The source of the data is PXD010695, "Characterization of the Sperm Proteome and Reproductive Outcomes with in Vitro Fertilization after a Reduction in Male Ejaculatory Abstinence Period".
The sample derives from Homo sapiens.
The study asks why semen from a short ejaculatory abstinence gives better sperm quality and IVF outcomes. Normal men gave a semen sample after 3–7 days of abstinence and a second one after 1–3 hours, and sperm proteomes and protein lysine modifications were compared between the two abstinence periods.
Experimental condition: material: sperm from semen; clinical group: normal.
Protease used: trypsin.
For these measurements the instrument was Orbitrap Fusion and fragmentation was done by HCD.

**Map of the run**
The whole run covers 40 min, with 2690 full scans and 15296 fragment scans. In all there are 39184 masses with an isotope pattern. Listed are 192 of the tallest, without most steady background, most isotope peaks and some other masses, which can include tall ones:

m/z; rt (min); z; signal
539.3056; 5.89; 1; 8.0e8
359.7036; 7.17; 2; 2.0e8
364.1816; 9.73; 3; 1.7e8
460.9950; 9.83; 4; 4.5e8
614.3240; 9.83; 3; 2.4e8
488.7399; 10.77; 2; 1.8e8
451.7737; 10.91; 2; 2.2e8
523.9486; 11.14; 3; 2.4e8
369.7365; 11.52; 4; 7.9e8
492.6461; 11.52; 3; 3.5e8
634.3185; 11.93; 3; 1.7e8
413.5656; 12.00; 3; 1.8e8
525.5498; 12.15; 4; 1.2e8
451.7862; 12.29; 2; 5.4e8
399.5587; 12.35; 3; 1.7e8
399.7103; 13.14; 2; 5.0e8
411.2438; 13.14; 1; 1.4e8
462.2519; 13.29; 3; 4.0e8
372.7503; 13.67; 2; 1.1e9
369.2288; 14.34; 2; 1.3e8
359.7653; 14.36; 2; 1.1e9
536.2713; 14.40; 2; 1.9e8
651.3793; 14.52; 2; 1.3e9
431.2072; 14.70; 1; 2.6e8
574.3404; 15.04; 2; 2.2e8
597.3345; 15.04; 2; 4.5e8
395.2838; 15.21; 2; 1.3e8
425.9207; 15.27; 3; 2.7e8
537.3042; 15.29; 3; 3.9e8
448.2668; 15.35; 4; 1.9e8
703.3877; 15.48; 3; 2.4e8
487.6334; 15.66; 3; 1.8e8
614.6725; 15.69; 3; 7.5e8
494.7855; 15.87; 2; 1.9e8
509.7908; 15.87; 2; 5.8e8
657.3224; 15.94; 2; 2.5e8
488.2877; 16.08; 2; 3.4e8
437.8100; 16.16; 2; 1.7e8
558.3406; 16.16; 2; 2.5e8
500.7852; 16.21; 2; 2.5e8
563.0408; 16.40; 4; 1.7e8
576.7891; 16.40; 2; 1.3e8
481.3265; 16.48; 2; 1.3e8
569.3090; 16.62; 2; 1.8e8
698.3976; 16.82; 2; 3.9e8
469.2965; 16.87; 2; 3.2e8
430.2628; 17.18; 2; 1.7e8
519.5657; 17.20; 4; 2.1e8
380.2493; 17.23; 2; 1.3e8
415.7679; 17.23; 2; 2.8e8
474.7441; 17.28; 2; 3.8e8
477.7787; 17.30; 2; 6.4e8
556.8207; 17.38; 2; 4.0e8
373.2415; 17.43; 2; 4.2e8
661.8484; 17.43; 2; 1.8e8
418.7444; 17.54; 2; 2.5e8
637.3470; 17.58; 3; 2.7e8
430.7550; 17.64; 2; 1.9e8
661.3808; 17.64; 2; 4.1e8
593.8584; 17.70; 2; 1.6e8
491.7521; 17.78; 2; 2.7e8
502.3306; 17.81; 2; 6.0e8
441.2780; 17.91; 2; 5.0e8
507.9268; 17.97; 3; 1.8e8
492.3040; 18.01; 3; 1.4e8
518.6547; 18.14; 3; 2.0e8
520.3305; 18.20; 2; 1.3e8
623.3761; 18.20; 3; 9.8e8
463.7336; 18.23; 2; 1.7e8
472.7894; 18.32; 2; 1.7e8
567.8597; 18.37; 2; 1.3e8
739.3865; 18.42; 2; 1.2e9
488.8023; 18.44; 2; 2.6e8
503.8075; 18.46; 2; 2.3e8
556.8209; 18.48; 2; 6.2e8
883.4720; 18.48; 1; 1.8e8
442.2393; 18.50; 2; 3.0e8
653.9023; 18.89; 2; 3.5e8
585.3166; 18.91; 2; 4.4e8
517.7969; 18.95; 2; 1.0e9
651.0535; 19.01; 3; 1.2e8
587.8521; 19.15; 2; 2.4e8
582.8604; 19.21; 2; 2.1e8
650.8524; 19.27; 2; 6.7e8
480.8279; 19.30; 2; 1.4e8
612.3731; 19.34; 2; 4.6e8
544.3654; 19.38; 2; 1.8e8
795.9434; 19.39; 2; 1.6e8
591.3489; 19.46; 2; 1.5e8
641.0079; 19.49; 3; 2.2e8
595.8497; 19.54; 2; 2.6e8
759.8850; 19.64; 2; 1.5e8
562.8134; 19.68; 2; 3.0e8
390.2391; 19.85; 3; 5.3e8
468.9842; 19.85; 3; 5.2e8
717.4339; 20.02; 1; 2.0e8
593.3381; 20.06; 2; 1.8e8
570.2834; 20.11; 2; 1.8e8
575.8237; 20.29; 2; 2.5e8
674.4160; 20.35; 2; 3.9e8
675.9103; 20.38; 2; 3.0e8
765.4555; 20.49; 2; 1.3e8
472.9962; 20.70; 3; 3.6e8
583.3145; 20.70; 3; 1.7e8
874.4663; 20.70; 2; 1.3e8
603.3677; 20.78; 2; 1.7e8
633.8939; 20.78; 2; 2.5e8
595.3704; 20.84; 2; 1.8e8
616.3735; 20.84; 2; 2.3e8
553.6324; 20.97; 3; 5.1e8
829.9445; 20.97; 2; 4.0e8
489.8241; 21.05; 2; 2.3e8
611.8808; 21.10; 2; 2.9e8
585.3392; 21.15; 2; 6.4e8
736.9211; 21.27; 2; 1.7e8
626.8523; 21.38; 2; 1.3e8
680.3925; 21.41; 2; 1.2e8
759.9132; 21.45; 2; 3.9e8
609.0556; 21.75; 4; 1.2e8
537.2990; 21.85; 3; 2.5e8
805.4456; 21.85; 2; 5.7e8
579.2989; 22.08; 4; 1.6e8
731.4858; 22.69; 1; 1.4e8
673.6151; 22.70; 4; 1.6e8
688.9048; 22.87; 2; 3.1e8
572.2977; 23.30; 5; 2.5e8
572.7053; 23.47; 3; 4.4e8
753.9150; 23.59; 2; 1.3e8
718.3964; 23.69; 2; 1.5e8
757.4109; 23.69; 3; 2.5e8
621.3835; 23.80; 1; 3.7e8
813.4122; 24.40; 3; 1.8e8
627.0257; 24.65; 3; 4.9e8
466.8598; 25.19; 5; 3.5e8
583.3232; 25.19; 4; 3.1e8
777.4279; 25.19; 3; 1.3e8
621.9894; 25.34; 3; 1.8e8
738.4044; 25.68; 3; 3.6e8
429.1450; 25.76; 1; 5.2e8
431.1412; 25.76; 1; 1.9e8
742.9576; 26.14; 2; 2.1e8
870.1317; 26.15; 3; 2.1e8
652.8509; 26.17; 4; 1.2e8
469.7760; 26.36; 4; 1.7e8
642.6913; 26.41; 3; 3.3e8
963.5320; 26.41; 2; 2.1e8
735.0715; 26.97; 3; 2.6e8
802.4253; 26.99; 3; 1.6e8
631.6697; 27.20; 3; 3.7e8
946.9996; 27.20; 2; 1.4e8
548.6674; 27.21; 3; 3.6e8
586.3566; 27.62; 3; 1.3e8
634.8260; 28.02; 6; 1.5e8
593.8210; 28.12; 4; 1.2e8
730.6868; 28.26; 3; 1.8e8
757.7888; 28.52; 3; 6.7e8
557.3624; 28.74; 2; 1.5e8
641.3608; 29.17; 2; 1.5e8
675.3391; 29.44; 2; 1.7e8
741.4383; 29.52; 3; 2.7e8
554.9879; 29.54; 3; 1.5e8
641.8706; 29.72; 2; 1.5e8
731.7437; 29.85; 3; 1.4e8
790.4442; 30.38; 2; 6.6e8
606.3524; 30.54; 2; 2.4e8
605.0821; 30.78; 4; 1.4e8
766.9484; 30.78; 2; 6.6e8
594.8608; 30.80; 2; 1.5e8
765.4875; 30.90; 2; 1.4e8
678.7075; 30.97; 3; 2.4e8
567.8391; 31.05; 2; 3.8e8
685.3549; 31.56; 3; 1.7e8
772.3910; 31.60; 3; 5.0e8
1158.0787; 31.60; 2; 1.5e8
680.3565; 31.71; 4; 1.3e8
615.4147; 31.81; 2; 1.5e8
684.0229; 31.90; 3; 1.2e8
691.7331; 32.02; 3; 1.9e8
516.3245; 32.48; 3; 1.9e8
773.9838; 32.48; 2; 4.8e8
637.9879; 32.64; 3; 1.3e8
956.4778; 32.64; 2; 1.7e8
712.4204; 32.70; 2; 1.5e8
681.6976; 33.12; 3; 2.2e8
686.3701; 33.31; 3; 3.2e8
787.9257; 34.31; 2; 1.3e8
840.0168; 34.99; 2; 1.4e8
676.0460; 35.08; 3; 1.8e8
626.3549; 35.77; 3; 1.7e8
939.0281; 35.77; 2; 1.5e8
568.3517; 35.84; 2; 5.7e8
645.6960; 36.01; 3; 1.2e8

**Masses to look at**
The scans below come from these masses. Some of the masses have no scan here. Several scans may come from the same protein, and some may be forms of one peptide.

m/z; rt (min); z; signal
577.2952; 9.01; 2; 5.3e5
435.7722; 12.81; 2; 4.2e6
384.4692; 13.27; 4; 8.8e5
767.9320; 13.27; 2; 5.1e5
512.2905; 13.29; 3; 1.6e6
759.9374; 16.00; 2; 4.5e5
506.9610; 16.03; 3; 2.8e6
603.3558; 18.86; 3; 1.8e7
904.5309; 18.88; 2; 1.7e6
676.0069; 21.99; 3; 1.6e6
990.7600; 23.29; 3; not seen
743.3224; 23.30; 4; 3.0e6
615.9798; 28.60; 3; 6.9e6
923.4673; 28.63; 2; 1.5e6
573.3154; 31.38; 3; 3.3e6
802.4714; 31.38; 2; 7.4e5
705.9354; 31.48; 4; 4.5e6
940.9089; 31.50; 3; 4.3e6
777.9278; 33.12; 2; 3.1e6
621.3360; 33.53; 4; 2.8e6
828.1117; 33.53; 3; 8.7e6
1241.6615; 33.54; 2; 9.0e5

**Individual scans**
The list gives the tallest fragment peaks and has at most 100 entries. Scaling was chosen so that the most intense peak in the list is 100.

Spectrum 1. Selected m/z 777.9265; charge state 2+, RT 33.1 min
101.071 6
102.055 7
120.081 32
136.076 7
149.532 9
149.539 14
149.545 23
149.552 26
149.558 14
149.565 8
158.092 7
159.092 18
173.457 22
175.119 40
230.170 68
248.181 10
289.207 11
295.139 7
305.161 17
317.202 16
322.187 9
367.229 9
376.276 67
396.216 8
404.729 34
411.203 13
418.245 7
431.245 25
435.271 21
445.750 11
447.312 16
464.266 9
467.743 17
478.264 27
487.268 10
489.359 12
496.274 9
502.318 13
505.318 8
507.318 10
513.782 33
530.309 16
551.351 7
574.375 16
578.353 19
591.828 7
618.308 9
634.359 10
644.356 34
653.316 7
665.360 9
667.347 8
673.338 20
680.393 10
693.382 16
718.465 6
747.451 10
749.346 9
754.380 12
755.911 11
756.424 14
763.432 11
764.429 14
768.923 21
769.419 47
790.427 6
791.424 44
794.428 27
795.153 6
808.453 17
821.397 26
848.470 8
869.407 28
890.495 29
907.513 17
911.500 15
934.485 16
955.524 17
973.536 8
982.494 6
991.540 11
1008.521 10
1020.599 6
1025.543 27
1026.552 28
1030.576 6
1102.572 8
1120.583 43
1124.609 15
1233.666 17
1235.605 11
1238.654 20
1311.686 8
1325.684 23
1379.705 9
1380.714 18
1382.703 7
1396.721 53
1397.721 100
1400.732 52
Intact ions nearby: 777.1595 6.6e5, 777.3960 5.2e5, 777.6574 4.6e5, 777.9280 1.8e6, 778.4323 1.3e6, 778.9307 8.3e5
Possible sequences:
#1 [TMT6plex]-SNVNFVTEIFR (near certain, 99%)
From: Ral GTPase-activating protein subunit alpha-1 (RALGAPA1, Q6GYQ0)
Ion assignments: [(175.119, "y1 +R"), (322.187, "y2 +F"), (435.271, "y3 +I"), (665.360, "y5 +TE"), (764.429, "y6 +V"), (911.500, "y7 +F"), (1025.543, "y8 +N"), (1124.609, "y9 +V"), (1238.654, "y10 +N"), (317.202, "b1 +[TMT6plex]-S"), (431.245, "b2 +N"), (530.309, "b3 +V"), (644.356, "b4 +N"), (791.424, "b5 +F"), (890.495, "b6 +V"), (991.540, "b7 +T"), (1120.583, "b8 +E"), (1233.666, "b9 +I"), (158.092, "y1-17"), (305.161, "y2-17"), (418.245, "y3-17"), (1008.521, "y8-17"), (973.536, "b7-18"), (1102.572, "b8-18"), (289.207, "a1"), (502.318, "a3"), (763.432, "a5"), (768.923, "prec-18(2+)"), (769.419, "prec-17(2+)"), (102.055, "imm E"), (120.081, "imm F"), (230.170, "cleaved tag"), (1026.552, "y8+i")]

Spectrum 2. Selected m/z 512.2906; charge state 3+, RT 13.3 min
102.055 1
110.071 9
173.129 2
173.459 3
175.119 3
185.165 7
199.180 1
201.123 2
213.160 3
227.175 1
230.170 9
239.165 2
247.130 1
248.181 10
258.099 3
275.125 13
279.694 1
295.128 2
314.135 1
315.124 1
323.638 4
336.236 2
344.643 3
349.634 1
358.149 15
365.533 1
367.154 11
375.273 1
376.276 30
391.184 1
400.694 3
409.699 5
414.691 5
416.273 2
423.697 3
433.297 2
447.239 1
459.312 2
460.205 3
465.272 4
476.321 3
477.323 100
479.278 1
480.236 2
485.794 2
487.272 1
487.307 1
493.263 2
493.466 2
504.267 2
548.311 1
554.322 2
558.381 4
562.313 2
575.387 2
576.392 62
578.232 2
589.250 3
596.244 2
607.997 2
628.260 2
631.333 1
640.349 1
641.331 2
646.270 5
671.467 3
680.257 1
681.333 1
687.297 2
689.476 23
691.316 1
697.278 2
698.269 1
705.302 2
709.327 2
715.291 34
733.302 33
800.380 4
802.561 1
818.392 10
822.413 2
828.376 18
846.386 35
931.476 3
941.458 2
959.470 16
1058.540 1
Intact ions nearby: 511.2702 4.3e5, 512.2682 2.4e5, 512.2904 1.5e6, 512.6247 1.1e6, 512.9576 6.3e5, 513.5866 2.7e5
Possible sequences:
#1 HHGQEGSILVTK[TMT6plex] (near certain, 99%)
From: Mannose-1-phosphate guanylyltransferase catalytic subunit beta (GMPPB, Q9Y5P6)
Ion assignments: [(376.276, "y1 +K[TMT6plex]"), (477.323, "y2 +T"), (239.165, "y2(2+)"), (576.392, "y3 +V"), (689.476, "y4 +L"), (802.561, "y5 +I"), (275.125, "b2 +HH"), (460.205, "b4 +GQ"), (589.250, "b5 +E"), (295.128, "b5(2+)"), (646.270, "b6 +G"), (323.638, "b6(2+)"), (733.302, "b7 +S"), (367.154, "b7(2+)"), (846.386, "b8 +I"), (423.697, "b8(2+)"), (959.470, "b9 +L"), (480.236, "b9(2+)"), (1058.540, "b10 +V"), (459.312, "y2-18"), (558.381, "y3-18"), (279.694, "y3-18(2+)"), (671.467, "y4-18"), (336.236, "y4-18(2+)"), (314.135, "b3-18"), (628.260, "b6-18"), (315.124, "b6-17(2+)"), (715.291, "b7-18"), (358.149, "b7-18(2+)"), (828.376, "b8-18"), (414.691, "b8-18(2+)"), (941.458, "b9-18"), (247.130, "a2"), (705.302, "a7"), (818.392, "a8"), (931.476, "a9"), (173.129, "internal-SI-28"), (185.165, "internal-LV-28"), (199.180, "internal-IL-28"), (201.123, "internal-SI"), (213.160, "internal-LV"), (227.175, "internal-IL"), (102.055, "imm E"), (110.071, "imm H"), (230.170, "cleaved tag")]

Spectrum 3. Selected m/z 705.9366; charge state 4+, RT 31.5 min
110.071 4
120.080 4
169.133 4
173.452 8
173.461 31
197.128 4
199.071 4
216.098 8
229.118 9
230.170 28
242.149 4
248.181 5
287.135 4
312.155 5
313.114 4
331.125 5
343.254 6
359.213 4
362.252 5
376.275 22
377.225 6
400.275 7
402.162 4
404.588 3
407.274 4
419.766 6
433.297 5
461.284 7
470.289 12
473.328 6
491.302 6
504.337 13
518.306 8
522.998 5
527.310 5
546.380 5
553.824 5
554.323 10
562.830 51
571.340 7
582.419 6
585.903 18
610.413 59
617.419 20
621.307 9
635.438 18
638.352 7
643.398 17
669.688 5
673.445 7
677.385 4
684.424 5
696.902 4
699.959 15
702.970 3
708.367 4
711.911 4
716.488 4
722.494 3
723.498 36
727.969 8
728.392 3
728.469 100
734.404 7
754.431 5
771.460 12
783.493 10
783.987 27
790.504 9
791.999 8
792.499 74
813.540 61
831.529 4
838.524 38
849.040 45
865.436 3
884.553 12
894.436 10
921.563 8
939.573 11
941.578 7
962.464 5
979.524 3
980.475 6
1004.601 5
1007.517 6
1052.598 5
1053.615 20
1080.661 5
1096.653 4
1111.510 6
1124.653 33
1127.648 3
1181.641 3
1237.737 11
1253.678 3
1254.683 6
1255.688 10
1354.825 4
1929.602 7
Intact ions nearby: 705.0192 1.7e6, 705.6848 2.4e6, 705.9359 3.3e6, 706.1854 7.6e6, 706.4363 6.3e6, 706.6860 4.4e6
Possible sequences:
#1 [TMT6plex]-IGPILDTNALQGEVK[TMT6plex]PVLQK[TMT6plex] (near certain, 99%)
From: Serine/threonine-protein phosphatase 2A 65 kDa regulatory subunit A beta isoform (PPP2R1B, P30154)
Ion assignments: [(376.275, "y1 +K[TMT6plex]"), (504.337, "y2 +Q"), (617.419, "y3 +L"), (716.488, "y4 +V"), (813.540, "y5 +P"), (407.274, "y5(2+)"), (585.903, "y6(2+) +K[TMT6plex]"), (635.438, "y7(2+) +V"), (699.959, "y8(2+) +E"), (728.469, "y9(2+) +G"), (792.499, "y10(2+) +Q"), (849.040, "y11(2+) +L"), (884.553, "y12(2+) +A"), (941.578, "y13(2+) +N"), (343.254, "b1 +[TMT6plex]-I"), (400.275, "b2 +G"), (610.413, "b4 +PI"), (723.498, "b5 +L"), (838.524, "b6 +D"), (939.573, "b7 +T"), (1053.615, "b8 +N"), (1124.653, "b9 +A"), (1237.737, "b10 +L"), (1004.601, "b15(2+)"), (783.493, "y10-18(2+)"), (783.987, "y10-17(2+)"), (921.563, "b7-18"), (582.419, "a4"), (1096.653, "a9"), (169.133, "internal-PV-28"), (197.128, "internal-PV"), (216.098, "internal-TN"), (229.118, "internal-LD"), (242.149, "internal-LQ"), (287.135, "internal-TNA"), (313.114, "internal-DTN-18"), (331.125, "internal-DTN"), (402.162, "internal-DTNA"), (643.398, "internal-GEVK[TMT6plex]"), (230.170, "cleaved tag")]
Another precursor seems to contribute: [TMT6plex]-EFDMILGK[TMT6plex] (2+), giving y2 433.297, y3 546.380, b3 621.307, y5 790.504, b5 865.436, y7 1052.598

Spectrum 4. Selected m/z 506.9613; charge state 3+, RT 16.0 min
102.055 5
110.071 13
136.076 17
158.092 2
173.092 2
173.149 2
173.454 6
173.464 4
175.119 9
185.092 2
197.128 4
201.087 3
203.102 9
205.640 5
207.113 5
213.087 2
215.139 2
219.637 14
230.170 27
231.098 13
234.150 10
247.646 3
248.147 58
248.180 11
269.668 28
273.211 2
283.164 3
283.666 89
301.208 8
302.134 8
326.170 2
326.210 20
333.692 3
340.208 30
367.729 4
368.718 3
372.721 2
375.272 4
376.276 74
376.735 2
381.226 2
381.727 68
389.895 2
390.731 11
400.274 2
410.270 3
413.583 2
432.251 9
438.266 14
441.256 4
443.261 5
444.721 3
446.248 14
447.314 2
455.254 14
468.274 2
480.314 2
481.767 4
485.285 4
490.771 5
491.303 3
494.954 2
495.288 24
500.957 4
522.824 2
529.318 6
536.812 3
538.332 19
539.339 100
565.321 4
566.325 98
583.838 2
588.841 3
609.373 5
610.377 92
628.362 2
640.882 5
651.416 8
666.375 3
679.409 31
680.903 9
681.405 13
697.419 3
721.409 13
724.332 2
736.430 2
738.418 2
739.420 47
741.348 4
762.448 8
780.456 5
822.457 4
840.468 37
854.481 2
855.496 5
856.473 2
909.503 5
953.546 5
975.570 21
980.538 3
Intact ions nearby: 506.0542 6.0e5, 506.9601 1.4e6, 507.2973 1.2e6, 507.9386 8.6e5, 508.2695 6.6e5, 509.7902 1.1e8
Possible sequences:
#1 [TMT6plex]-AHGALTEAYK[TMT6plex] (near certain, 99%)
From: Intraflagellar transport protein 140 homolog (IFT140, Q96RY7)
Ion assignments: [(376.276, "y1 +K[TMT6plex]"), (539.339, "y2 +Y"), (610.377, "y3 +A"), (739.420, "y4 +E"), (840.468, "y5 +T"), (953.546, "y6 +L"), (301.208, "b1 +[TMT6plex]-A"), (438.266, "b2 +H"), (219.637, "b2(2+)"), (495.288, "b3 +G"), (248.147, "b3(2+)"), (566.325, "b4 +A"), (283.666, "b4(2+)"), (679.409, "b5 +L"), (340.208, "b5(2+)"), (780.456, "b6 +T"), (390.731, "b6(2+)"), (909.503, "b7 +E"), (455.254, "b7(2+)"), (980.538, "b8 +A"), (490.771, "b8(2+)"), (721.409, "y4-18"), (822.457, "y5-18"), (468.274, "y6-18(2+)"), (762.448, "b6-18"), (381.727, "b6-18(2+)"), (446.248, "b7-18(2+)"), (481.767, "b8-18(2+)"), (273.211, "a1"), (410.270, "a2"), (538.332, "a4"), (651.416, "a5"), (500.957, "prec-18(3+)"), (173.092, "internal-EA-28"), (197.128, "internal-LT-18"), (201.087, "internal-EA"), (203.102, "internal-TE-28"), (213.087, "internal-TE-18"), (215.139, "internal-LT"), (231.098, "internal-TE"), (302.134, "internal-TEA"), (102.055, "imm E"), (110.071, "imm H"), (136.076, "imm Y"), (230.170, "cleaved tag")]

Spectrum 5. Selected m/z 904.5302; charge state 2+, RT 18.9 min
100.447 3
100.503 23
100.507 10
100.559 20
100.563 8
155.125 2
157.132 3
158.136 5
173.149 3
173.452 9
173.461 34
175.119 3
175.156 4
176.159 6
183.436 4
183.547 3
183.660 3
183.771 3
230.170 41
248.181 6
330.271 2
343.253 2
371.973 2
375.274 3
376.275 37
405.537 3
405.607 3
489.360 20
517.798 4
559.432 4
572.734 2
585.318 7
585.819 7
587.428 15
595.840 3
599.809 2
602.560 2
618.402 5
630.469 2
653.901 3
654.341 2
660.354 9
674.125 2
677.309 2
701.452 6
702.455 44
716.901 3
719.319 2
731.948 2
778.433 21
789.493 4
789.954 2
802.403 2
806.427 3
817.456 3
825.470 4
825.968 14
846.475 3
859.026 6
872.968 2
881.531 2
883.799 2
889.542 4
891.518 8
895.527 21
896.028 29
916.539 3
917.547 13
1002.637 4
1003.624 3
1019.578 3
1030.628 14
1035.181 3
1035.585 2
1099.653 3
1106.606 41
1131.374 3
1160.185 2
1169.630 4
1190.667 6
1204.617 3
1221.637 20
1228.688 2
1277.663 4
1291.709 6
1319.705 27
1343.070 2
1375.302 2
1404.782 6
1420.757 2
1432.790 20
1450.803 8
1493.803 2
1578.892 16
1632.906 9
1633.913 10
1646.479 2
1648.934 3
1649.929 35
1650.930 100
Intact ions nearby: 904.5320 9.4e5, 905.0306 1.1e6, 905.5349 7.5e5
Possible sequences:
#1 [TMT6plex]-K[TMT6plex]DSQIC[Carbamidomethyl]ELK[TMT6plex] (near certain, 99%)
From: Mesencephalic astrocyte-derived neurotrophic factor (MANF, P55145)
Ion assignments: [(376.275, "y1 +K[TMT6plex]"), (489.360, "y2 +L"), (618.402, "y3 +E"), (778.433, "y4 +C[Carbamidomethyl]"), (891.518, "y5 +I"), (1019.578, "y6 +Q"), (1106.606, "y7 +S"), (1221.637, "y8 +D"), (587.428, "b1 +[TMT6plex]-K[TMT6plex]"), (702.455, "b2 +D"), (789.493, "b3 +S"), (917.547, "b4 +Q"), (1030.628, "b5 +I"), (1190.667, "b6 +C[Carbamidomethyl]"), (595.840, "b6(2+)"), (1319.705, "b7 +E"), (660.354, "b7(2+)"), (1432.790, "b8 +L"), (716.901, "b8(2+)"), (1204.617, "y8-17"), (559.432, "a1"), (1002.637, "a5"), (1291.709, "a7"), (895.527, "prec-18(2+)"), (230.170, "cleaved tag"), (896.028, "prec-18(2+)+i")]

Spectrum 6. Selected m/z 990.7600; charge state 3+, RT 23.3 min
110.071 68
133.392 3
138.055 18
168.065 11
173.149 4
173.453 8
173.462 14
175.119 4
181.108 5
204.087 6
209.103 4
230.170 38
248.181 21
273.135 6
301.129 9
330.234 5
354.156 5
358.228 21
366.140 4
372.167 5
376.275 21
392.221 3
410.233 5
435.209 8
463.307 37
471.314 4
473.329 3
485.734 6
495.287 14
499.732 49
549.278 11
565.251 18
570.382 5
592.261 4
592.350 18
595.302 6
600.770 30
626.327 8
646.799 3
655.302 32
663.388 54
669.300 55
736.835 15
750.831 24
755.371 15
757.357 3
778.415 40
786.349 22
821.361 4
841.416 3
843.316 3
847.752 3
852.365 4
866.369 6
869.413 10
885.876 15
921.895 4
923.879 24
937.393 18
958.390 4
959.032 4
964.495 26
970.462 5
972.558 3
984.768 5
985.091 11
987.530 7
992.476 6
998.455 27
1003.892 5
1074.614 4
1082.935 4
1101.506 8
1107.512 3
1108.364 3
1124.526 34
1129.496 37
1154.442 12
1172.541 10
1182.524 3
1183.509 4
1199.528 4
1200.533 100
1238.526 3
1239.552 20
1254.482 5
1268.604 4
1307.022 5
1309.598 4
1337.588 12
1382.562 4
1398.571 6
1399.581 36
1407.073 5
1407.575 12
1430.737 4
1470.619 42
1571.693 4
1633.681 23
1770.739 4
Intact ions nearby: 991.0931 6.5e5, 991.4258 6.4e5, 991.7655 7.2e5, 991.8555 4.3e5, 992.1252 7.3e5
Possible sequences:
#1 [TMT6plex]-QHMENEMAHYAC[Carbamidomethyl]DC[Carbamidomethyl]WDAESK[TMT6plex] (near certain, 99%)
From: Glycine--tRNA ligase (GARS1, P41250)
Ion assignments: [(376.275, "y1 +K[TMT6plex]"), (463.307, "y2 +S"), (592.350, "y3 +E"), (663.388, "y4 +A"), (778.415, "y5 +D"), (964.495, "y6 +W"), (1124.526, "y7 +C[Carbamidomethyl]"), (1239.552, "y8 +D"), (1399.581, "y9 +C[Carbamidomethyl]"), (1470.619, "y10 +A"), (1633.681, "y11 +Y"), (1770.739, "y12 +H"), (885.876, "y12(2+)"), (1307.022, "y19(2+)"), (358.228, "b1 +[TMT6plex]-Q"), (495.287, "b2 +H"), (626.327, "b3 +M"), (755.371, "b4 +E"), (869.413, "b5 +N"), (435.209, "b5(2+)"), (998.455, "b6 +E"), (499.732, "b6(2+)"), (1129.496, "b7 +M"), (565.251, "b7(2+)"), (1200.533, "b8 +A"), (600.770, "b8(2+)"), (1337.588, "b9 +H"), (669.300, "b9(2+)"), (750.831, "b10(2+) +Y"), (1571.693, "b11 +A"), (786.349, "b11(2+)"), (866.369, "b12(2+) +C[Carbamidomethyl]"), (923.879, "b13(2+) +D"), (1003.892, "b14(2+) +C[Carbamidomethyl]"), (1154.442, "b16(2+) +WD"), (1254.482, "b18(2+) +AE"), (1382.562, "y9-17"), (1182.524, "b8-18"), (1183.509, "b8-17"), (592.261, "b8-17(2+)"), (330.234, "a1"), (841.416, "a5"), (970.462, "a6"), (1101.506, "a7"), (1172.541, "a8"), (1309.598, "a9"), (985.091, "prec-17(3+)"), (181.108, "internal-AH-28"), (209.103, "internal-AH"), (273.135, "internal-HY-28"), (301.129, "internal-HY"), (372.167, "internal-AHY"), (110.071, "imm H"), (230.170, "cleaved tag")]

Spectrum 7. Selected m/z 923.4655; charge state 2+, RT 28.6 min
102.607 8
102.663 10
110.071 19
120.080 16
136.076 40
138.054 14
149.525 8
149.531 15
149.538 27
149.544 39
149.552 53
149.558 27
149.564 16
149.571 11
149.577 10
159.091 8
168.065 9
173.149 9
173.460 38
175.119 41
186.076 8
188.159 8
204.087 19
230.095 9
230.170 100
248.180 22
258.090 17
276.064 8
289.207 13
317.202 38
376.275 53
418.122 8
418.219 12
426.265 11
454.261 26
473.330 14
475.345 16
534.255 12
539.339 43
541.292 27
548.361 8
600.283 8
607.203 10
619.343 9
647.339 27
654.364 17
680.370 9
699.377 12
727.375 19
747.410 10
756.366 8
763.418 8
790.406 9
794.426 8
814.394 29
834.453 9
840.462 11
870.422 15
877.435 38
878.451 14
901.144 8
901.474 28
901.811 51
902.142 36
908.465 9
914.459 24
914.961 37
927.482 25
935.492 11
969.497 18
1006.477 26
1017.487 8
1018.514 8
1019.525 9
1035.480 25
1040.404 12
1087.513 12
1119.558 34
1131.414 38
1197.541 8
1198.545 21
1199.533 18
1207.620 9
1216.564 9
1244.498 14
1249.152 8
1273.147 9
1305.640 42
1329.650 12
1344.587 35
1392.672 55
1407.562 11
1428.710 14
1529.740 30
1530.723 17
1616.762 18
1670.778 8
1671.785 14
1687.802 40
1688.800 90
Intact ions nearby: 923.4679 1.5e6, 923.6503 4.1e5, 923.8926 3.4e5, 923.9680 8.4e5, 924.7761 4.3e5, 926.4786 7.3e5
Possible sequences:
#1 [TMT6plex]-SHSWLESC[Carbamidomethyl]IVGWR (near certain, 99%)
From: Mannose-1-phosphate guanylyltransferase catalytic subunit beta (GMPPB, Q9Y5P6)
Ion assignments: [(175.119, "y1 +R"), (418.219, "y3 +GW"), (790.406, "y6 +C[Carbamidomethyl]IV"), (877.435, "y7 +S"), (1006.477, "y8 +E"), (1119.558, "y9 +L"), (1305.640, "y10 +W"), (1392.672, "y11 +S"), (1529.740, "y12 +H"), (317.202, "b1 +[TMT6plex]-S"), (454.261, "b2 +H"), (541.292, "b3 +S"), (727.375, "b4 +W"), (840.462, "b5 +L"), (969.497, "b6 +E"), (1216.564, "b8 +SC[Carbamidomethyl]"), (1329.650, "b9 +I"), (1428.710, "b10 +V"), (756.366, "y12-18(2+)"), (1198.545, "b8-18"), (289.207, "a1"), (426.265, "a2"), (699.377, "a4"), (914.459, "prec-18(2+)"), (914.961, "prec-17(2+)"), (110.071, "imm H"), (159.091, "imm W"), (230.170, "cleaved tag")]

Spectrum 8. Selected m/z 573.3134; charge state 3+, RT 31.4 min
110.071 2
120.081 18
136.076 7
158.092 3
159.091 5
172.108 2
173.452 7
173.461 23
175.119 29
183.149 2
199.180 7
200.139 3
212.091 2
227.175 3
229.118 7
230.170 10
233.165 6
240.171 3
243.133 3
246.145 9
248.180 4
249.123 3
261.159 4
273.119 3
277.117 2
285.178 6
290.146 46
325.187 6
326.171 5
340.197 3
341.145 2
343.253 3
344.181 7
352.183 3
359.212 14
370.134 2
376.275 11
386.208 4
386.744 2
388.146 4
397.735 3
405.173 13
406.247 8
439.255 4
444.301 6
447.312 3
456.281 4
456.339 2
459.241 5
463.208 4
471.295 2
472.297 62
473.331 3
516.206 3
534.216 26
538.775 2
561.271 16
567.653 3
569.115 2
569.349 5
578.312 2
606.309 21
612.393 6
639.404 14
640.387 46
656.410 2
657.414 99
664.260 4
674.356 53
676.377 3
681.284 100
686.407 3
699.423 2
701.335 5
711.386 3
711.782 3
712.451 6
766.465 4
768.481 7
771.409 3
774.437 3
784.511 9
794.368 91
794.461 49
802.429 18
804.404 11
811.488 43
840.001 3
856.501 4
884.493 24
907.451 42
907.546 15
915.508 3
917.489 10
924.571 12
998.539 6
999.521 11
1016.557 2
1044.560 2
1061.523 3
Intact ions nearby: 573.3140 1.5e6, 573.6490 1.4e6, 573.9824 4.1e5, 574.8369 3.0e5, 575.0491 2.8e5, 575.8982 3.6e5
Possible sequences: unidentified

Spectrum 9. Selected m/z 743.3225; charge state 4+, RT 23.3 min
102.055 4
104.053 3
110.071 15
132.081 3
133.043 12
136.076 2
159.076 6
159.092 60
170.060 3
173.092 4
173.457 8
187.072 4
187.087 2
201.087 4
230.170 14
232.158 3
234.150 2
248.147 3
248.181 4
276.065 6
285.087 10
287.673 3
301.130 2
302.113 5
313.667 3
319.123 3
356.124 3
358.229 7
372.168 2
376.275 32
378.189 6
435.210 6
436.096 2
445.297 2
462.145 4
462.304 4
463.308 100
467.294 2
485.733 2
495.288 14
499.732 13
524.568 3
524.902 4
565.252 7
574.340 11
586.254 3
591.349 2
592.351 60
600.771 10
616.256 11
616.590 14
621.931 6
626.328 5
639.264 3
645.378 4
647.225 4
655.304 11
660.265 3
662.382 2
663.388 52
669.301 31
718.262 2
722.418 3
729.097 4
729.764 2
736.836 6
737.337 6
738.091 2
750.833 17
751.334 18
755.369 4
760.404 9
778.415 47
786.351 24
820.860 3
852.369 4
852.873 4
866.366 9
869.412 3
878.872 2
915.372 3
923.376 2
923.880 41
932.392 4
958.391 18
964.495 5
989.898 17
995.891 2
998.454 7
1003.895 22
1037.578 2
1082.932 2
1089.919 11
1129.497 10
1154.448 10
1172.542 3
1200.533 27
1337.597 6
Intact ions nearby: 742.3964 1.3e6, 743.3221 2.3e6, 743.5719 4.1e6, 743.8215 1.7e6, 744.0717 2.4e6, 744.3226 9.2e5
Same neutral mass as scan 6, at another charge and at about the same time. Recurring here: that scan's b14(2+), b16(2+), y1, y2, y3, y4, y5 and y6.
Possible sequences:
#1 [TMT6plex]-QHMENEMAHYAC[Carbamidomethyl]DC[Carbamidomethyl]WDAESK[TMT6plex] (near certain, 99%)
From: Glycine--tRNA ligase (GARS1, P41250)
Ion assignments: [(376.275, "y1 +K[TMT6plex]"), (463.308, "y2 +S"), (232.158, "y2(2+)"), (592.351, "y3 +E"), (663.388, "y4 +A"), (778.415, "y5 +D"), (964.495, "y6 +W"), (358.229, "b1 +[TMT6plex]-Q"), (495.288, "b2 +H"), (248.147, "b2(2+)"), (626.328, "b3 +M"), (313.667, "b3(2+)"), (755.369, "b4 +E"), (378.189, "b4(2+)"), (869.412, "b5 +N"), (435.210, "b5(2+)"), (998.454, "b6 +E"), (499.732, "b6(2+)"), (1129.497, "b7 +M"), (565.252, "b7(2+)"), (1200.533, "b8 +A"), (600.771, "b8(2+)"), (1337.597, "b9 +H"), (669.301, "b9(2+)"), (750.833, "b10(2+) +Y"), (786.351, "b11(2+) +A"), (524.568, "b11(3+)"), (866.366, "b12(2+) +C[Carbamidomethyl]"), (923.880, "b13(2+) +D"), (616.256, "b13(3+)"), (1003.895, "b14(2+) +C[Carbamidomethyl]"), (1154.448, "b16(2+) +WD"), (445.297, "y2-18"), (574.340, "y3-18"), (287.673, "y3-18(2+)"), (645.378, "y4-18"), (760.404, "y5-18"), (915.372, "b13-17(2+)"), (467.294, "a2"), (1172.542, "a8"), (159.076, "internal-DA-28"), (173.092, "internal-AE-28"), (187.072, "internal-DA"), (201.087, "internal-AE"), (276.065, "internal-C[Carbamidomethyl]D"), (301.130, "internal-HY"), (302.113, "internal-WD"), (372.168, "internal-AHY"), (436.096, "internal-C[Carbamidomethyl]DC[Carbamidomethyl]"), (462.145, "internal-DC[Carbamidomethyl]W"), (102.055, "imm E"), (104.053, "imm M"), (110.071, "imm H"), (133.043, "imm C(cam)"), (136.076, "imm Y"), (159.092, "imm W"), (230.170, "cleaved tag"), (524.902, "b11(3+)+i"), (616.590, "b13(3+)+i"), (751.334, "b10(2+)+i")]

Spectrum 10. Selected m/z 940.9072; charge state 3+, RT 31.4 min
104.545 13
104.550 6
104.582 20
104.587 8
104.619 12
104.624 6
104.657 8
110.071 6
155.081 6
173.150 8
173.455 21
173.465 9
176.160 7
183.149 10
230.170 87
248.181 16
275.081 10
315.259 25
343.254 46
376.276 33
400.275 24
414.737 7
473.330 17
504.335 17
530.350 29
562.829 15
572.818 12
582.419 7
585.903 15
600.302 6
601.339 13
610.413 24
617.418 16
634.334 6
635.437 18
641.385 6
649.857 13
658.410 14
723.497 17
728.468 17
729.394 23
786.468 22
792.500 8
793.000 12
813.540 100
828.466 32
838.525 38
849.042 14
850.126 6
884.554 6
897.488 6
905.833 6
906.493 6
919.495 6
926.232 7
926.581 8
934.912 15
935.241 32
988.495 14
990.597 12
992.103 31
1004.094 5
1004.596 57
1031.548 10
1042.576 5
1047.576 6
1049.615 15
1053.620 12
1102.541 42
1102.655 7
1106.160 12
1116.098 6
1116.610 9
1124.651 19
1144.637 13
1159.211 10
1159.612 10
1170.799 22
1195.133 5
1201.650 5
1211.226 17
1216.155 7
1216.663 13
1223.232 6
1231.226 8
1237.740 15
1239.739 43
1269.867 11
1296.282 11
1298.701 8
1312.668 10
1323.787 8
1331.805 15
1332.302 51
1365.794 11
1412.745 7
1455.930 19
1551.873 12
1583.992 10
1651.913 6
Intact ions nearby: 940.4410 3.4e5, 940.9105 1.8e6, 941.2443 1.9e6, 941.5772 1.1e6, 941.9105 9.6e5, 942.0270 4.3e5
Same neutral mass as scan 3, at another charge and at about the same time. The peaks in common include scan 3's y3, y5, y6(2+), y7(2+), y9(2+), y10(2+), y11(2+) and y12(2+).
Possible sequences:
#1 [TMT6plex]-IGPILDTNALQGEVK[TMT6plex]PVLQK[TMT6plex] (near certain, 99%)
From: Serine/threonine-protein phosphatase 2A 65 kDa regulatory subunit A beta isoform (PPP2R1B, P30154)
Ion assignments: [(376.276, "y1 +K[TMT6plex]"), (504.335, "y2 +Q"), (617.418, "y3 +L"), (813.540, "y5 +PV"), (1170.799, "y6 +K[TMT6plex]"), (585.903, "y6(2+)"), (1269.867, "y7 +V"), (635.437, "y7(2+)"), (1455.930, "y9 +GE"), (728.468, "y9(2+)"), (1583.992, "y10 +Q"), (792.500, "y10(2+)"), (849.042, "y11(2+) +L"), (884.554, "y12(2+) +A"), (992.103, "y14(2+) +TN"), (1049.615, "y15(2+) +D"), (1106.160, "y16(2+) +L"), (1211.226, "y18(2+) +PI"), (1239.739, "y19(2+) +G"), (343.254, "b1 +[TMT6plex]-I"), (400.275, "b2 +G"), (610.413, "b4 +PI"), (723.497, "b5 +L"), (838.525, "b6 +D"), (1053.620, "b8 +TN"), (1124.651, "b9 +A"), (1237.740, "b10 +L"), (1365.794, "b11 +Q"), (1004.596, "b15(2+)"), (1102.655, "b17(2+) +PV"), (1223.232, "b19(2+) +LQ"), (1231.226, "y19-17(2+)"), (315.259, "a1"), (582.419, "a4"), (934.912, "prec-18(3+)"), (935.241, "prec-17(3+)"), (155.081, "internal-GP"), (230.170, "cleaved tag"), (793.000, "y10(2+)+i")]

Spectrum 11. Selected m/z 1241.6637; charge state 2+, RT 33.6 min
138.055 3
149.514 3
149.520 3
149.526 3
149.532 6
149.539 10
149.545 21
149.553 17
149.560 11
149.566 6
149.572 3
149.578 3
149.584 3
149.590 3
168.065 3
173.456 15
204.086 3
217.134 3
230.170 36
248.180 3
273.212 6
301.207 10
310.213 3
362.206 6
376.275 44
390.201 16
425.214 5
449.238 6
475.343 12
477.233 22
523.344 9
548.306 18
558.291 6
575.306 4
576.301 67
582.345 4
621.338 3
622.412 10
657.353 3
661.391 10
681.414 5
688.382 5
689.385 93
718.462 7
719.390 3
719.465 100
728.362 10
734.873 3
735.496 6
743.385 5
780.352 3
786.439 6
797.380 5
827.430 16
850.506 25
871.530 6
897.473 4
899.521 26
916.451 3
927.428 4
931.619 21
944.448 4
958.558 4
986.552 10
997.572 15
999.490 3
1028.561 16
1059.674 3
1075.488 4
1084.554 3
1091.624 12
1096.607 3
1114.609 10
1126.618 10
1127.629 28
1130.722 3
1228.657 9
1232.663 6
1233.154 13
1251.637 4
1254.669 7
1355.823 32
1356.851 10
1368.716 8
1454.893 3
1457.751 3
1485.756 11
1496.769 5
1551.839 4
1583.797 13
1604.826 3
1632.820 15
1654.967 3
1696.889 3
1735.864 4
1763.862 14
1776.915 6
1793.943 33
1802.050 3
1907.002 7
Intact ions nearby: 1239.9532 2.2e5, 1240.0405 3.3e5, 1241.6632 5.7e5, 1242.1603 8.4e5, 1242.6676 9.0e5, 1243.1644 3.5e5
Possible sequences:
#1 [TMT6plex]-C[Carbamidomethyl]SVLPLSQNQEFMPFVK[TMT6plex] (near certain, 99%)
From: Glycine--tRNA ligase (GARS1, P41250)
Ion assignments: [(376.275, "y1 +K[TMT6plex]"), (475.343, "y2 +V"), (622.412, "y3 +F"), (719.465, "y4 +P"), (850.506, "y5 +M"), (997.572, "y6 +F"), (1126.618, "y7 +E"), (1254.669, "y8 +Q"), (1368.716, "y9 +N"), (1496.769, "y10 +Q"), (1583.797, "y11 +S"), (1696.889, "y12 +L"), (1793.943, "y13 +P"), (897.473, "y13(2+)"), (390.201, "b1 +[TMT6plex]-C[Carbamidomethyl]"), (477.233, "b2 +S"), (576.301, "b3 +V"), (689.385, "b4 +L"), (786.439, "b5 +P"), (899.521, "b6 +L"), (986.552, "b7 +S"), (1114.609, "b8 +Q"), (1228.657, "b9 +N"), (1485.756, "b11 +QE"), (1632.820, "b12 +F"), (1763.862, "b13 +M"), (1776.915, "y13-17"), (558.291, "b3-18"), (1096.607, "b8-18"), (362.206, "a1"), (449.238, "a2"), (548.306, "a3"), (661.391, "a4"), (871.530, "a6"), (958.558, "a7"), (1457.751, "a11"), (1604.826, "a12"), (1735.864, "a13"), (1232.663, "prec-18(2+)"), (1233.154, "prec-17(2+)"), (310.213, "internal-VLP"), (230.170, "cleaved tag")]
Another precursor seems to contribute: [TMT6plex]-APPSVFAEVPQAQPVLVFK[TMT6plex] (2+), giving y2 523.344, b4 582.345, b5 681.414, y4 735.496, y6 931.619, b8 1028.561, y7 1059.674, b9 1127.629, y10 1355.823, y11 1454.893, b13 1551.839, y13 1654.967

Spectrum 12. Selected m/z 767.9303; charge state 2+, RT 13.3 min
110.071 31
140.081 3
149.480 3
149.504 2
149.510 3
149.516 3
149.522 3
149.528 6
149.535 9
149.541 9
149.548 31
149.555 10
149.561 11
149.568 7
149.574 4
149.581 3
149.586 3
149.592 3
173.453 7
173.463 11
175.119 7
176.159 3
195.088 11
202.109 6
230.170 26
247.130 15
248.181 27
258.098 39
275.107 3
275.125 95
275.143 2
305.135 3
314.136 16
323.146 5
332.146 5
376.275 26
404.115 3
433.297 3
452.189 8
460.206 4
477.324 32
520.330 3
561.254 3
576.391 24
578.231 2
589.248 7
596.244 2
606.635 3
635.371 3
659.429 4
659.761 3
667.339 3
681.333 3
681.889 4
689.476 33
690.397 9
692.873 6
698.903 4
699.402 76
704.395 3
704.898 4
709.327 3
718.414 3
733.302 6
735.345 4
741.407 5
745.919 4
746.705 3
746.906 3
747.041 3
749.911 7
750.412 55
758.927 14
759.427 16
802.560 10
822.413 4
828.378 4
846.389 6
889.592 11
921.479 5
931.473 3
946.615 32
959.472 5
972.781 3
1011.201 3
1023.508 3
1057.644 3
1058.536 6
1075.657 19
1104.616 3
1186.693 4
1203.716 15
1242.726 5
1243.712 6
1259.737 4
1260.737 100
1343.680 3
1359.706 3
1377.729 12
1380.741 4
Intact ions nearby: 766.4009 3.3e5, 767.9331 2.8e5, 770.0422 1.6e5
The same neutral mass as scan 2, in a different charge state and at about the same time. Recurring here: that scan's b8, b9, b10, y1, y2, y3, y4 and y5.
Possible sequences:
#1 HHGQEGSILVTK[TMT6plex] (near certain, 99%)
From: Mannose-1-phosphate guanylyltransferase catalytic subunit beta (GMPPB, Q9Y5P6)
Ion assignments: [(376.275, "y1 +K[TMT6plex]"), (477.324, "y2 +T"), (576.391, "y3 +V"), (689.476, "y4 +L"), (802.560, "y5 +I"), (889.592, "y6 +S"), (946.615, "y7 +G"), (1075.657, "y8 +E"), (1203.716, "y9 +Q"), (1260.737, "y10 +G"), (699.402, "y11(2+) +H"), (275.125, "b2 +HH"), (332.146, "b3 +G"), (460.206, "b4 +Q"), (589.248, "b5 +E"), (733.302, "b7 +GS"), (846.389, "b8 +I"), (959.472, "b9 +L"), (1058.536, "b10 +V"), (1057.644, "y8-18"), (1186.693, "y9-17"), (1242.726, "y10-18"), (1243.712, "y10-17"), (690.397, "y11-18(2+)"), (314.136, "b3-18"), (828.378, "b8-18"), (247.130, "a2"), (561.254, "a5"), (931.473, "a9"), (758.927, "prec-18(2+)"), (195.088, "internal-HG"), (323.146, "internal-HGQ"), (452.189, "internal-HGQE"), (110.071, "imm H"), (230.170, "cleaved tag"), (759.427, "prec-18(2+)+i")]

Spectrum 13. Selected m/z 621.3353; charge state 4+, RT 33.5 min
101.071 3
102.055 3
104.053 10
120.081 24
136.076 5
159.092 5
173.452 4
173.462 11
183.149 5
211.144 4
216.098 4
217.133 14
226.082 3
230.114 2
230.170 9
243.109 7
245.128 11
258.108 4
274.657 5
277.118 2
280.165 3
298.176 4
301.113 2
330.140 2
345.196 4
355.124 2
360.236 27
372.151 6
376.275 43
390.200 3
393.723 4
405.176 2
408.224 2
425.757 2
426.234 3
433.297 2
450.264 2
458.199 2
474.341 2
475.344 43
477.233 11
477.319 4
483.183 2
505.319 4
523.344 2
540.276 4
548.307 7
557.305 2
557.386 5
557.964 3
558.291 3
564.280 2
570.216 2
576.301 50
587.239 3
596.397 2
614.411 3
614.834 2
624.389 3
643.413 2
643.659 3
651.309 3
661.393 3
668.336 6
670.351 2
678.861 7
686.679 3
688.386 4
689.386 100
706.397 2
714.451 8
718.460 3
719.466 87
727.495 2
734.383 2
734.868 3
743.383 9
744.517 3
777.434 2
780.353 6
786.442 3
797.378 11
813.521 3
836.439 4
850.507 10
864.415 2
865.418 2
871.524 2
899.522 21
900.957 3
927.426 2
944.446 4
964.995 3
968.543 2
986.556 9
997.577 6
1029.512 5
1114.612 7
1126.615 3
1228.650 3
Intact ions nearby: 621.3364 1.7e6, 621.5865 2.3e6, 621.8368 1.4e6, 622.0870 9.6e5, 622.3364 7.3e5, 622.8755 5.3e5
The same neutral mass as scan 11, in a different charge state and at about the same time. Shared peaks include scan 11's b8, b9, y1, y2, y4, y5, y6 and y7.
Possible sequences:
#1 [TMT6plex]-C[Carbamidomethyl]SVLPLSQNQEFMPFVK[TMT6plex] (near certain, 99%)
From: Glycine--tRNA ligase (GARS1, P41250)
Ion assignments: [(376.275, "y1 +K[TMT6plex]"), (475.344, "y2 +V"), (719.466, "y4 +PF"), (360.236, "y4(2+)"), (850.507, "y5 +M"), (425.757, "y5(2+)"), (997.577, "y6 +F"), (1126.615, "y7 +E"), (390.200, "b1 +[TMT6plex]-C[Carbamidomethyl]"), (477.233, "b2 +S"), (576.301, "b3 +V"), (689.386, "b4 +L"), (786.442, "b5 +P"), (899.522, "b6 +L"), (986.556, "b7 +S"), (1114.612, "b8 +Q"), (1228.650, "b9 +N"), (558.291, "b3-18"), (968.543, "b7-18"), (548.307, "a3"), (661.393, "a4"), (871.524, "a6"), (183.149, "internal-LP-28"), (211.144, "internal-LP"), (216.098, "internal-SQ"), (217.133, "internal-PF-28"), (230.114, "internal-QE-28"), (243.109, "internal-QN"), (245.128, "internal-PF"), (258.108, "internal-QE"), (277.118, "internal-EF"), (280.165, "internal-PLS-18"), (298.176, "internal-PLS"), (330.140, "internal-SQN"), (372.151, "internal-NQE"), (405.176, "internal-QEF"), (426.234, "internal-PLSQ"), (458.199, "internal-SQNQ"), (540.276, "internal-PLSQN"), (668.336, "internal-PLSQNQ"), (101.071, "imm Q"), (102.055, "imm E"), (104.053, "imm M"), (120.081, "imm F"), (230.170, "cleaved tag")]

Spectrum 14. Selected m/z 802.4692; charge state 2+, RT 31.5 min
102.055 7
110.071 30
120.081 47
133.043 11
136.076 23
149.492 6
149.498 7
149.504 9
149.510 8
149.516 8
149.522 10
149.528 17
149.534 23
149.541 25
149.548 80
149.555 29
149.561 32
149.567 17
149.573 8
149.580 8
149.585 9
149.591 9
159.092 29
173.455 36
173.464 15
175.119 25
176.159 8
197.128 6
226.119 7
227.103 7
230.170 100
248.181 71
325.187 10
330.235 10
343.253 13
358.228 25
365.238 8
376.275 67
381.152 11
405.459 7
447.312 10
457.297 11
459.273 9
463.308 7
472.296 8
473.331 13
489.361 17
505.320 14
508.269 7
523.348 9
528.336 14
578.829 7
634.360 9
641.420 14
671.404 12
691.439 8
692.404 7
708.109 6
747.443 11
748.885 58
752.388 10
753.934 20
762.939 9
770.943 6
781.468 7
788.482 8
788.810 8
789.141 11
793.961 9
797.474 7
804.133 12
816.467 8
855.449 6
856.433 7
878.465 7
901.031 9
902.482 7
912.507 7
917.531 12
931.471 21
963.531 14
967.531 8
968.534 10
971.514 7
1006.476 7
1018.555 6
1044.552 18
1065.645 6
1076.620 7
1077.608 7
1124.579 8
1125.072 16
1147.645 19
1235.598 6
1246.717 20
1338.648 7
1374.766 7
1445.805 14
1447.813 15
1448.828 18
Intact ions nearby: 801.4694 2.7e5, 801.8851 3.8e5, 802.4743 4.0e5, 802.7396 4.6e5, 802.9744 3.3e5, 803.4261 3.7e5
Possible sequences:
#1 [TMT6plex]-QVAIFELSGAAIR (near certain, 99%)
From: Intraflagellar transport protein 140 homolog (IFT140, Q96RY7)
Ion assignments: [(175.119, "y1 +R"), (816.467, "y8"), (963.531, "y9 +F"), (1076.620, "y10 +I"), (1147.645, "y11 +A"), (1246.717, "y12 +V"), (358.228, "b1 +[TMT6plex]-Q"), (457.297, "b2 +V"), (528.336, "b3 +A"), (641.420, "b4 +I"), (788.482, "b5 +F"), (917.531, "b6 +E"), (330.235, "a1"), (793.961, "prec-17(2+)"), (102.055, "imm E"), (120.081, "imm F"), (230.170, "cleaved tag")]

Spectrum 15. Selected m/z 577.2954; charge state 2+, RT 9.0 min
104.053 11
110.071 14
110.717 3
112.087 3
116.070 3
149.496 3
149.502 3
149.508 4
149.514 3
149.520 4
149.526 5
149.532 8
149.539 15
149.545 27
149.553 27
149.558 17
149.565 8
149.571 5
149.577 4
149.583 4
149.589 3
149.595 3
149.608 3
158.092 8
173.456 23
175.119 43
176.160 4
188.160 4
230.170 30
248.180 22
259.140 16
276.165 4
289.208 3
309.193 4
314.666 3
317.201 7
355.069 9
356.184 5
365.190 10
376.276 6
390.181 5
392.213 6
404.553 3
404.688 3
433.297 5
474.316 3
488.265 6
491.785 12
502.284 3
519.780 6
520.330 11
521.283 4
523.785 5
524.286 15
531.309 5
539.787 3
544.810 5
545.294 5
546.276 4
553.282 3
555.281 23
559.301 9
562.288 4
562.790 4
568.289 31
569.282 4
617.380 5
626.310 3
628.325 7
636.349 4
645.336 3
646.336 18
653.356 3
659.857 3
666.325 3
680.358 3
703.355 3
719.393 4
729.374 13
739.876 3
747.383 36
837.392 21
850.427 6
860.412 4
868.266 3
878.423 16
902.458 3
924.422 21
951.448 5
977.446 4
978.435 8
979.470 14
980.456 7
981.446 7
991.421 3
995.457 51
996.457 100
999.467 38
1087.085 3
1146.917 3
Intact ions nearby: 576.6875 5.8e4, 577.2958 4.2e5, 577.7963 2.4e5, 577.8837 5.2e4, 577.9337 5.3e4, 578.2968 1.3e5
Possible sequences:
#1 [TMT6plex]-SGNASTMTR (near certain, 99%)
From: Ral GTPase-activating protein subunit alpha-1 (RALGAPA1, Q6GYQ0)
Ion assignments: [(175.119, "y1 +R"), (276.165, "y2 +T"), (666.325, "y6"), (837.392, "y8 +GN"), (317.201, "b1 +[TMT6plex]-S"), (488.265, "b3 +GN"), (559.301, "b4 +A"), (646.336, "b5 +S"), (747.383, "b6 +T"), (878.423, "b7 +M"), (979.470, "b8 +T"), (158.092, "y1-17"), (259.140, "y2-17"), (390.181, "y3-17"), (628.325, "b5-18"), (729.374, "b6-18"), (860.412, "b7-18"), (289.208, "a1"), (531.309, "a4"), (719.393, "a6"), (850.427, "a7"), (568.289, "prec-18(2+)"), (104.053, "imm M"), (112.087, "imm R-17"), (230.170, "cleaved tag")]

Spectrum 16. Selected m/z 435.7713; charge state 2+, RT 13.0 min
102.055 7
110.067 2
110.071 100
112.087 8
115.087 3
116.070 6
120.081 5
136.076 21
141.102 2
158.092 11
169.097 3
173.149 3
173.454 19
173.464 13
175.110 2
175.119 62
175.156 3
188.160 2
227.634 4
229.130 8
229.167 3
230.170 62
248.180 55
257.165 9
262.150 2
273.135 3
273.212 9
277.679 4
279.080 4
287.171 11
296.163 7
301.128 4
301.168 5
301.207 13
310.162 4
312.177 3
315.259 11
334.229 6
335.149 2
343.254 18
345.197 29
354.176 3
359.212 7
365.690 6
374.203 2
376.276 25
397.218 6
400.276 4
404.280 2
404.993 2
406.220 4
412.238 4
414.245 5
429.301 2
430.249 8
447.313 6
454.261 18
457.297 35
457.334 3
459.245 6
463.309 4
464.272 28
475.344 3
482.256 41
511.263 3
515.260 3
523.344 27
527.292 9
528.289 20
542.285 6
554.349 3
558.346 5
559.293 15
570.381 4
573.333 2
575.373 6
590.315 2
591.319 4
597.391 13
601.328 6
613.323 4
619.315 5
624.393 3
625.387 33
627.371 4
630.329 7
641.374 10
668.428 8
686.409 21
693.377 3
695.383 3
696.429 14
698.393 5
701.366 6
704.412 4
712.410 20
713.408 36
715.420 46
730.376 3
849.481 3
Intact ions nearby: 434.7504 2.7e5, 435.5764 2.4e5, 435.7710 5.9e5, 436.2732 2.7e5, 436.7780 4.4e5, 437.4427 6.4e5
Possible sequences:
#1 [TMT6plex]-LGGPAAR (near certain, 98%)
From: Phospholipase DDHD1 (DDHD1, Q8NEL9)
Ion assignments: [(175.119, "y1 +R"), (414.245, "y4 +PAA"), (528.289, "y6 +GG"), (343.254, "b1 +[TMT6plex]-L"), (400.276, "b2 +G"), (457.297, "b3 +G"), (554.349, "b4 +P"), (625.387, "b5 +A"), (696.429, "b6 +A"), (158.092, "y1-17"), (229.130, "y2-17"), (397.218, "y4-17"), (511.263, "y6-17"), (315.259, "a1"), (429.301, "a3"), (597.391, "a5"), (668.428, "a6"), (112.087, "imm R-17"), (230.170, "cleaved tag")]

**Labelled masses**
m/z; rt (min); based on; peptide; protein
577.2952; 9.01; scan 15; [TMT6plex]-SGNASTMTR; RALGAPA1
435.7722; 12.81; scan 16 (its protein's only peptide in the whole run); [TMT6plex]-LGGPAAR; DDHD1 (rests on one peptide)
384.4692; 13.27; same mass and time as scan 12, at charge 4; HHGQEGSILVTK[TMT6plex]; GMPPB
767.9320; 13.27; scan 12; HHGQEGSILVTK[TMT6plex]; GMPPB
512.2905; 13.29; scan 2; HHGQEGSILVTK[TMT6plex]; GMPPB
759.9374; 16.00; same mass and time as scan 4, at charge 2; [TMT6plex]-AHGALTEAYK[TMT6plex]; IFT140
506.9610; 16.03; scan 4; [TMT6plex]-AHGALTEAYK[TMT6plex]; IFT140
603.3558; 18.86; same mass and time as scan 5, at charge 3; [TMT6plex]-K[TMT6plex]DSQIC[Carbamidomethyl]ELK[TMT6plex]; MANF
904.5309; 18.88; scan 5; [TMT6plex]-K[TMT6plex]DSQIC[Carbamidomethyl]ELK[TMT6plex]; MANF
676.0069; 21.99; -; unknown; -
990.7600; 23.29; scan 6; [TMT6plex]-QHMENEMAHYAC[Carbamidomethyl]DC[Carbamidomethyl]WDAESK[TMT6plex]; GARS1
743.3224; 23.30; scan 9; [TMT6plex]-QHMENEMAHYAC[Carbamidomethyl]DC[Carbamidomethyl]WDAESK[TMT6plex]; GARS1
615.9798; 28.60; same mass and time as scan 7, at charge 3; [TMT6plex]-SHSWLESC[Carbamidomethyl]IVGWR; GMPPB
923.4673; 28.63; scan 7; [TMT6plex]-SHSWLESC[Carbamidomethyl]IVGWR; GMPPB
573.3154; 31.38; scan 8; unknown; -
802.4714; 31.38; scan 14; [TMT6plex]-QVAIFELSGAAIR; IFT140
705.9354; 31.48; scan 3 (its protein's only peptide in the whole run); [TMT6plex]-IGPILDTNALQGEVK[TMT6plex]PVLQK[TMT6plex]; PPP2R1B (rests on one peptide)
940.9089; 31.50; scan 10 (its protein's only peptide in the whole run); [TMT6plex]-IGPILDTNALQGEVK[TMT6plex]PVLQK[TMT6plex]; PPP2R1B (rests on one peptide)
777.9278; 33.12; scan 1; [TMT6plex]-SNVNFVTEIFR; RALGAPA1
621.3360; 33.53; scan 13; [TMT6plex]-C[Carbamidomethyl]SVLPLSQNQEFMPFVK[TMT6plex]; GARS1
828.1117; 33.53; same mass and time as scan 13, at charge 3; [TMT6plex]-C[Carbamidomethyl]SVLPLSQNQEFMPFVK[TMT6plex]; GARS1
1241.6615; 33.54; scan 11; [TMT6plex]-C[Carbamidomethyl]SVLPLSQNQEFMPFVK[TMT6plex]; GARS1

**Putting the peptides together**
- Scans 1 and 15: 2 peptides of Ral GTPase-activating protein subunit alpha-1 (RALGAPA1, Q6GYQ0). These scans cover residues 406-416 and 849-857 of its 2036 residues.
- Scans 2, 7 and 12: 2 peptides of Mannose-1-phosphate guanylyltransferase catalytic subunit beta (GMPPB, Q9Y5P6). These scans cover residues 126-137 and 299-311 of its 360 residues.
- Scans 4 and 14: 2 peptides of Intraflagellar transport protein 140 homolog (IFT140, Q96RY7). These scans cover residues 463-475 and 1303-1312 of its 1462 residues.
- Scans 6, 9, 11 and 13: 2 peptides of Glycine--tRNA ligase (GARS1, P41250). These scans cover residues 431-450 and 616-632 of its 739 residues.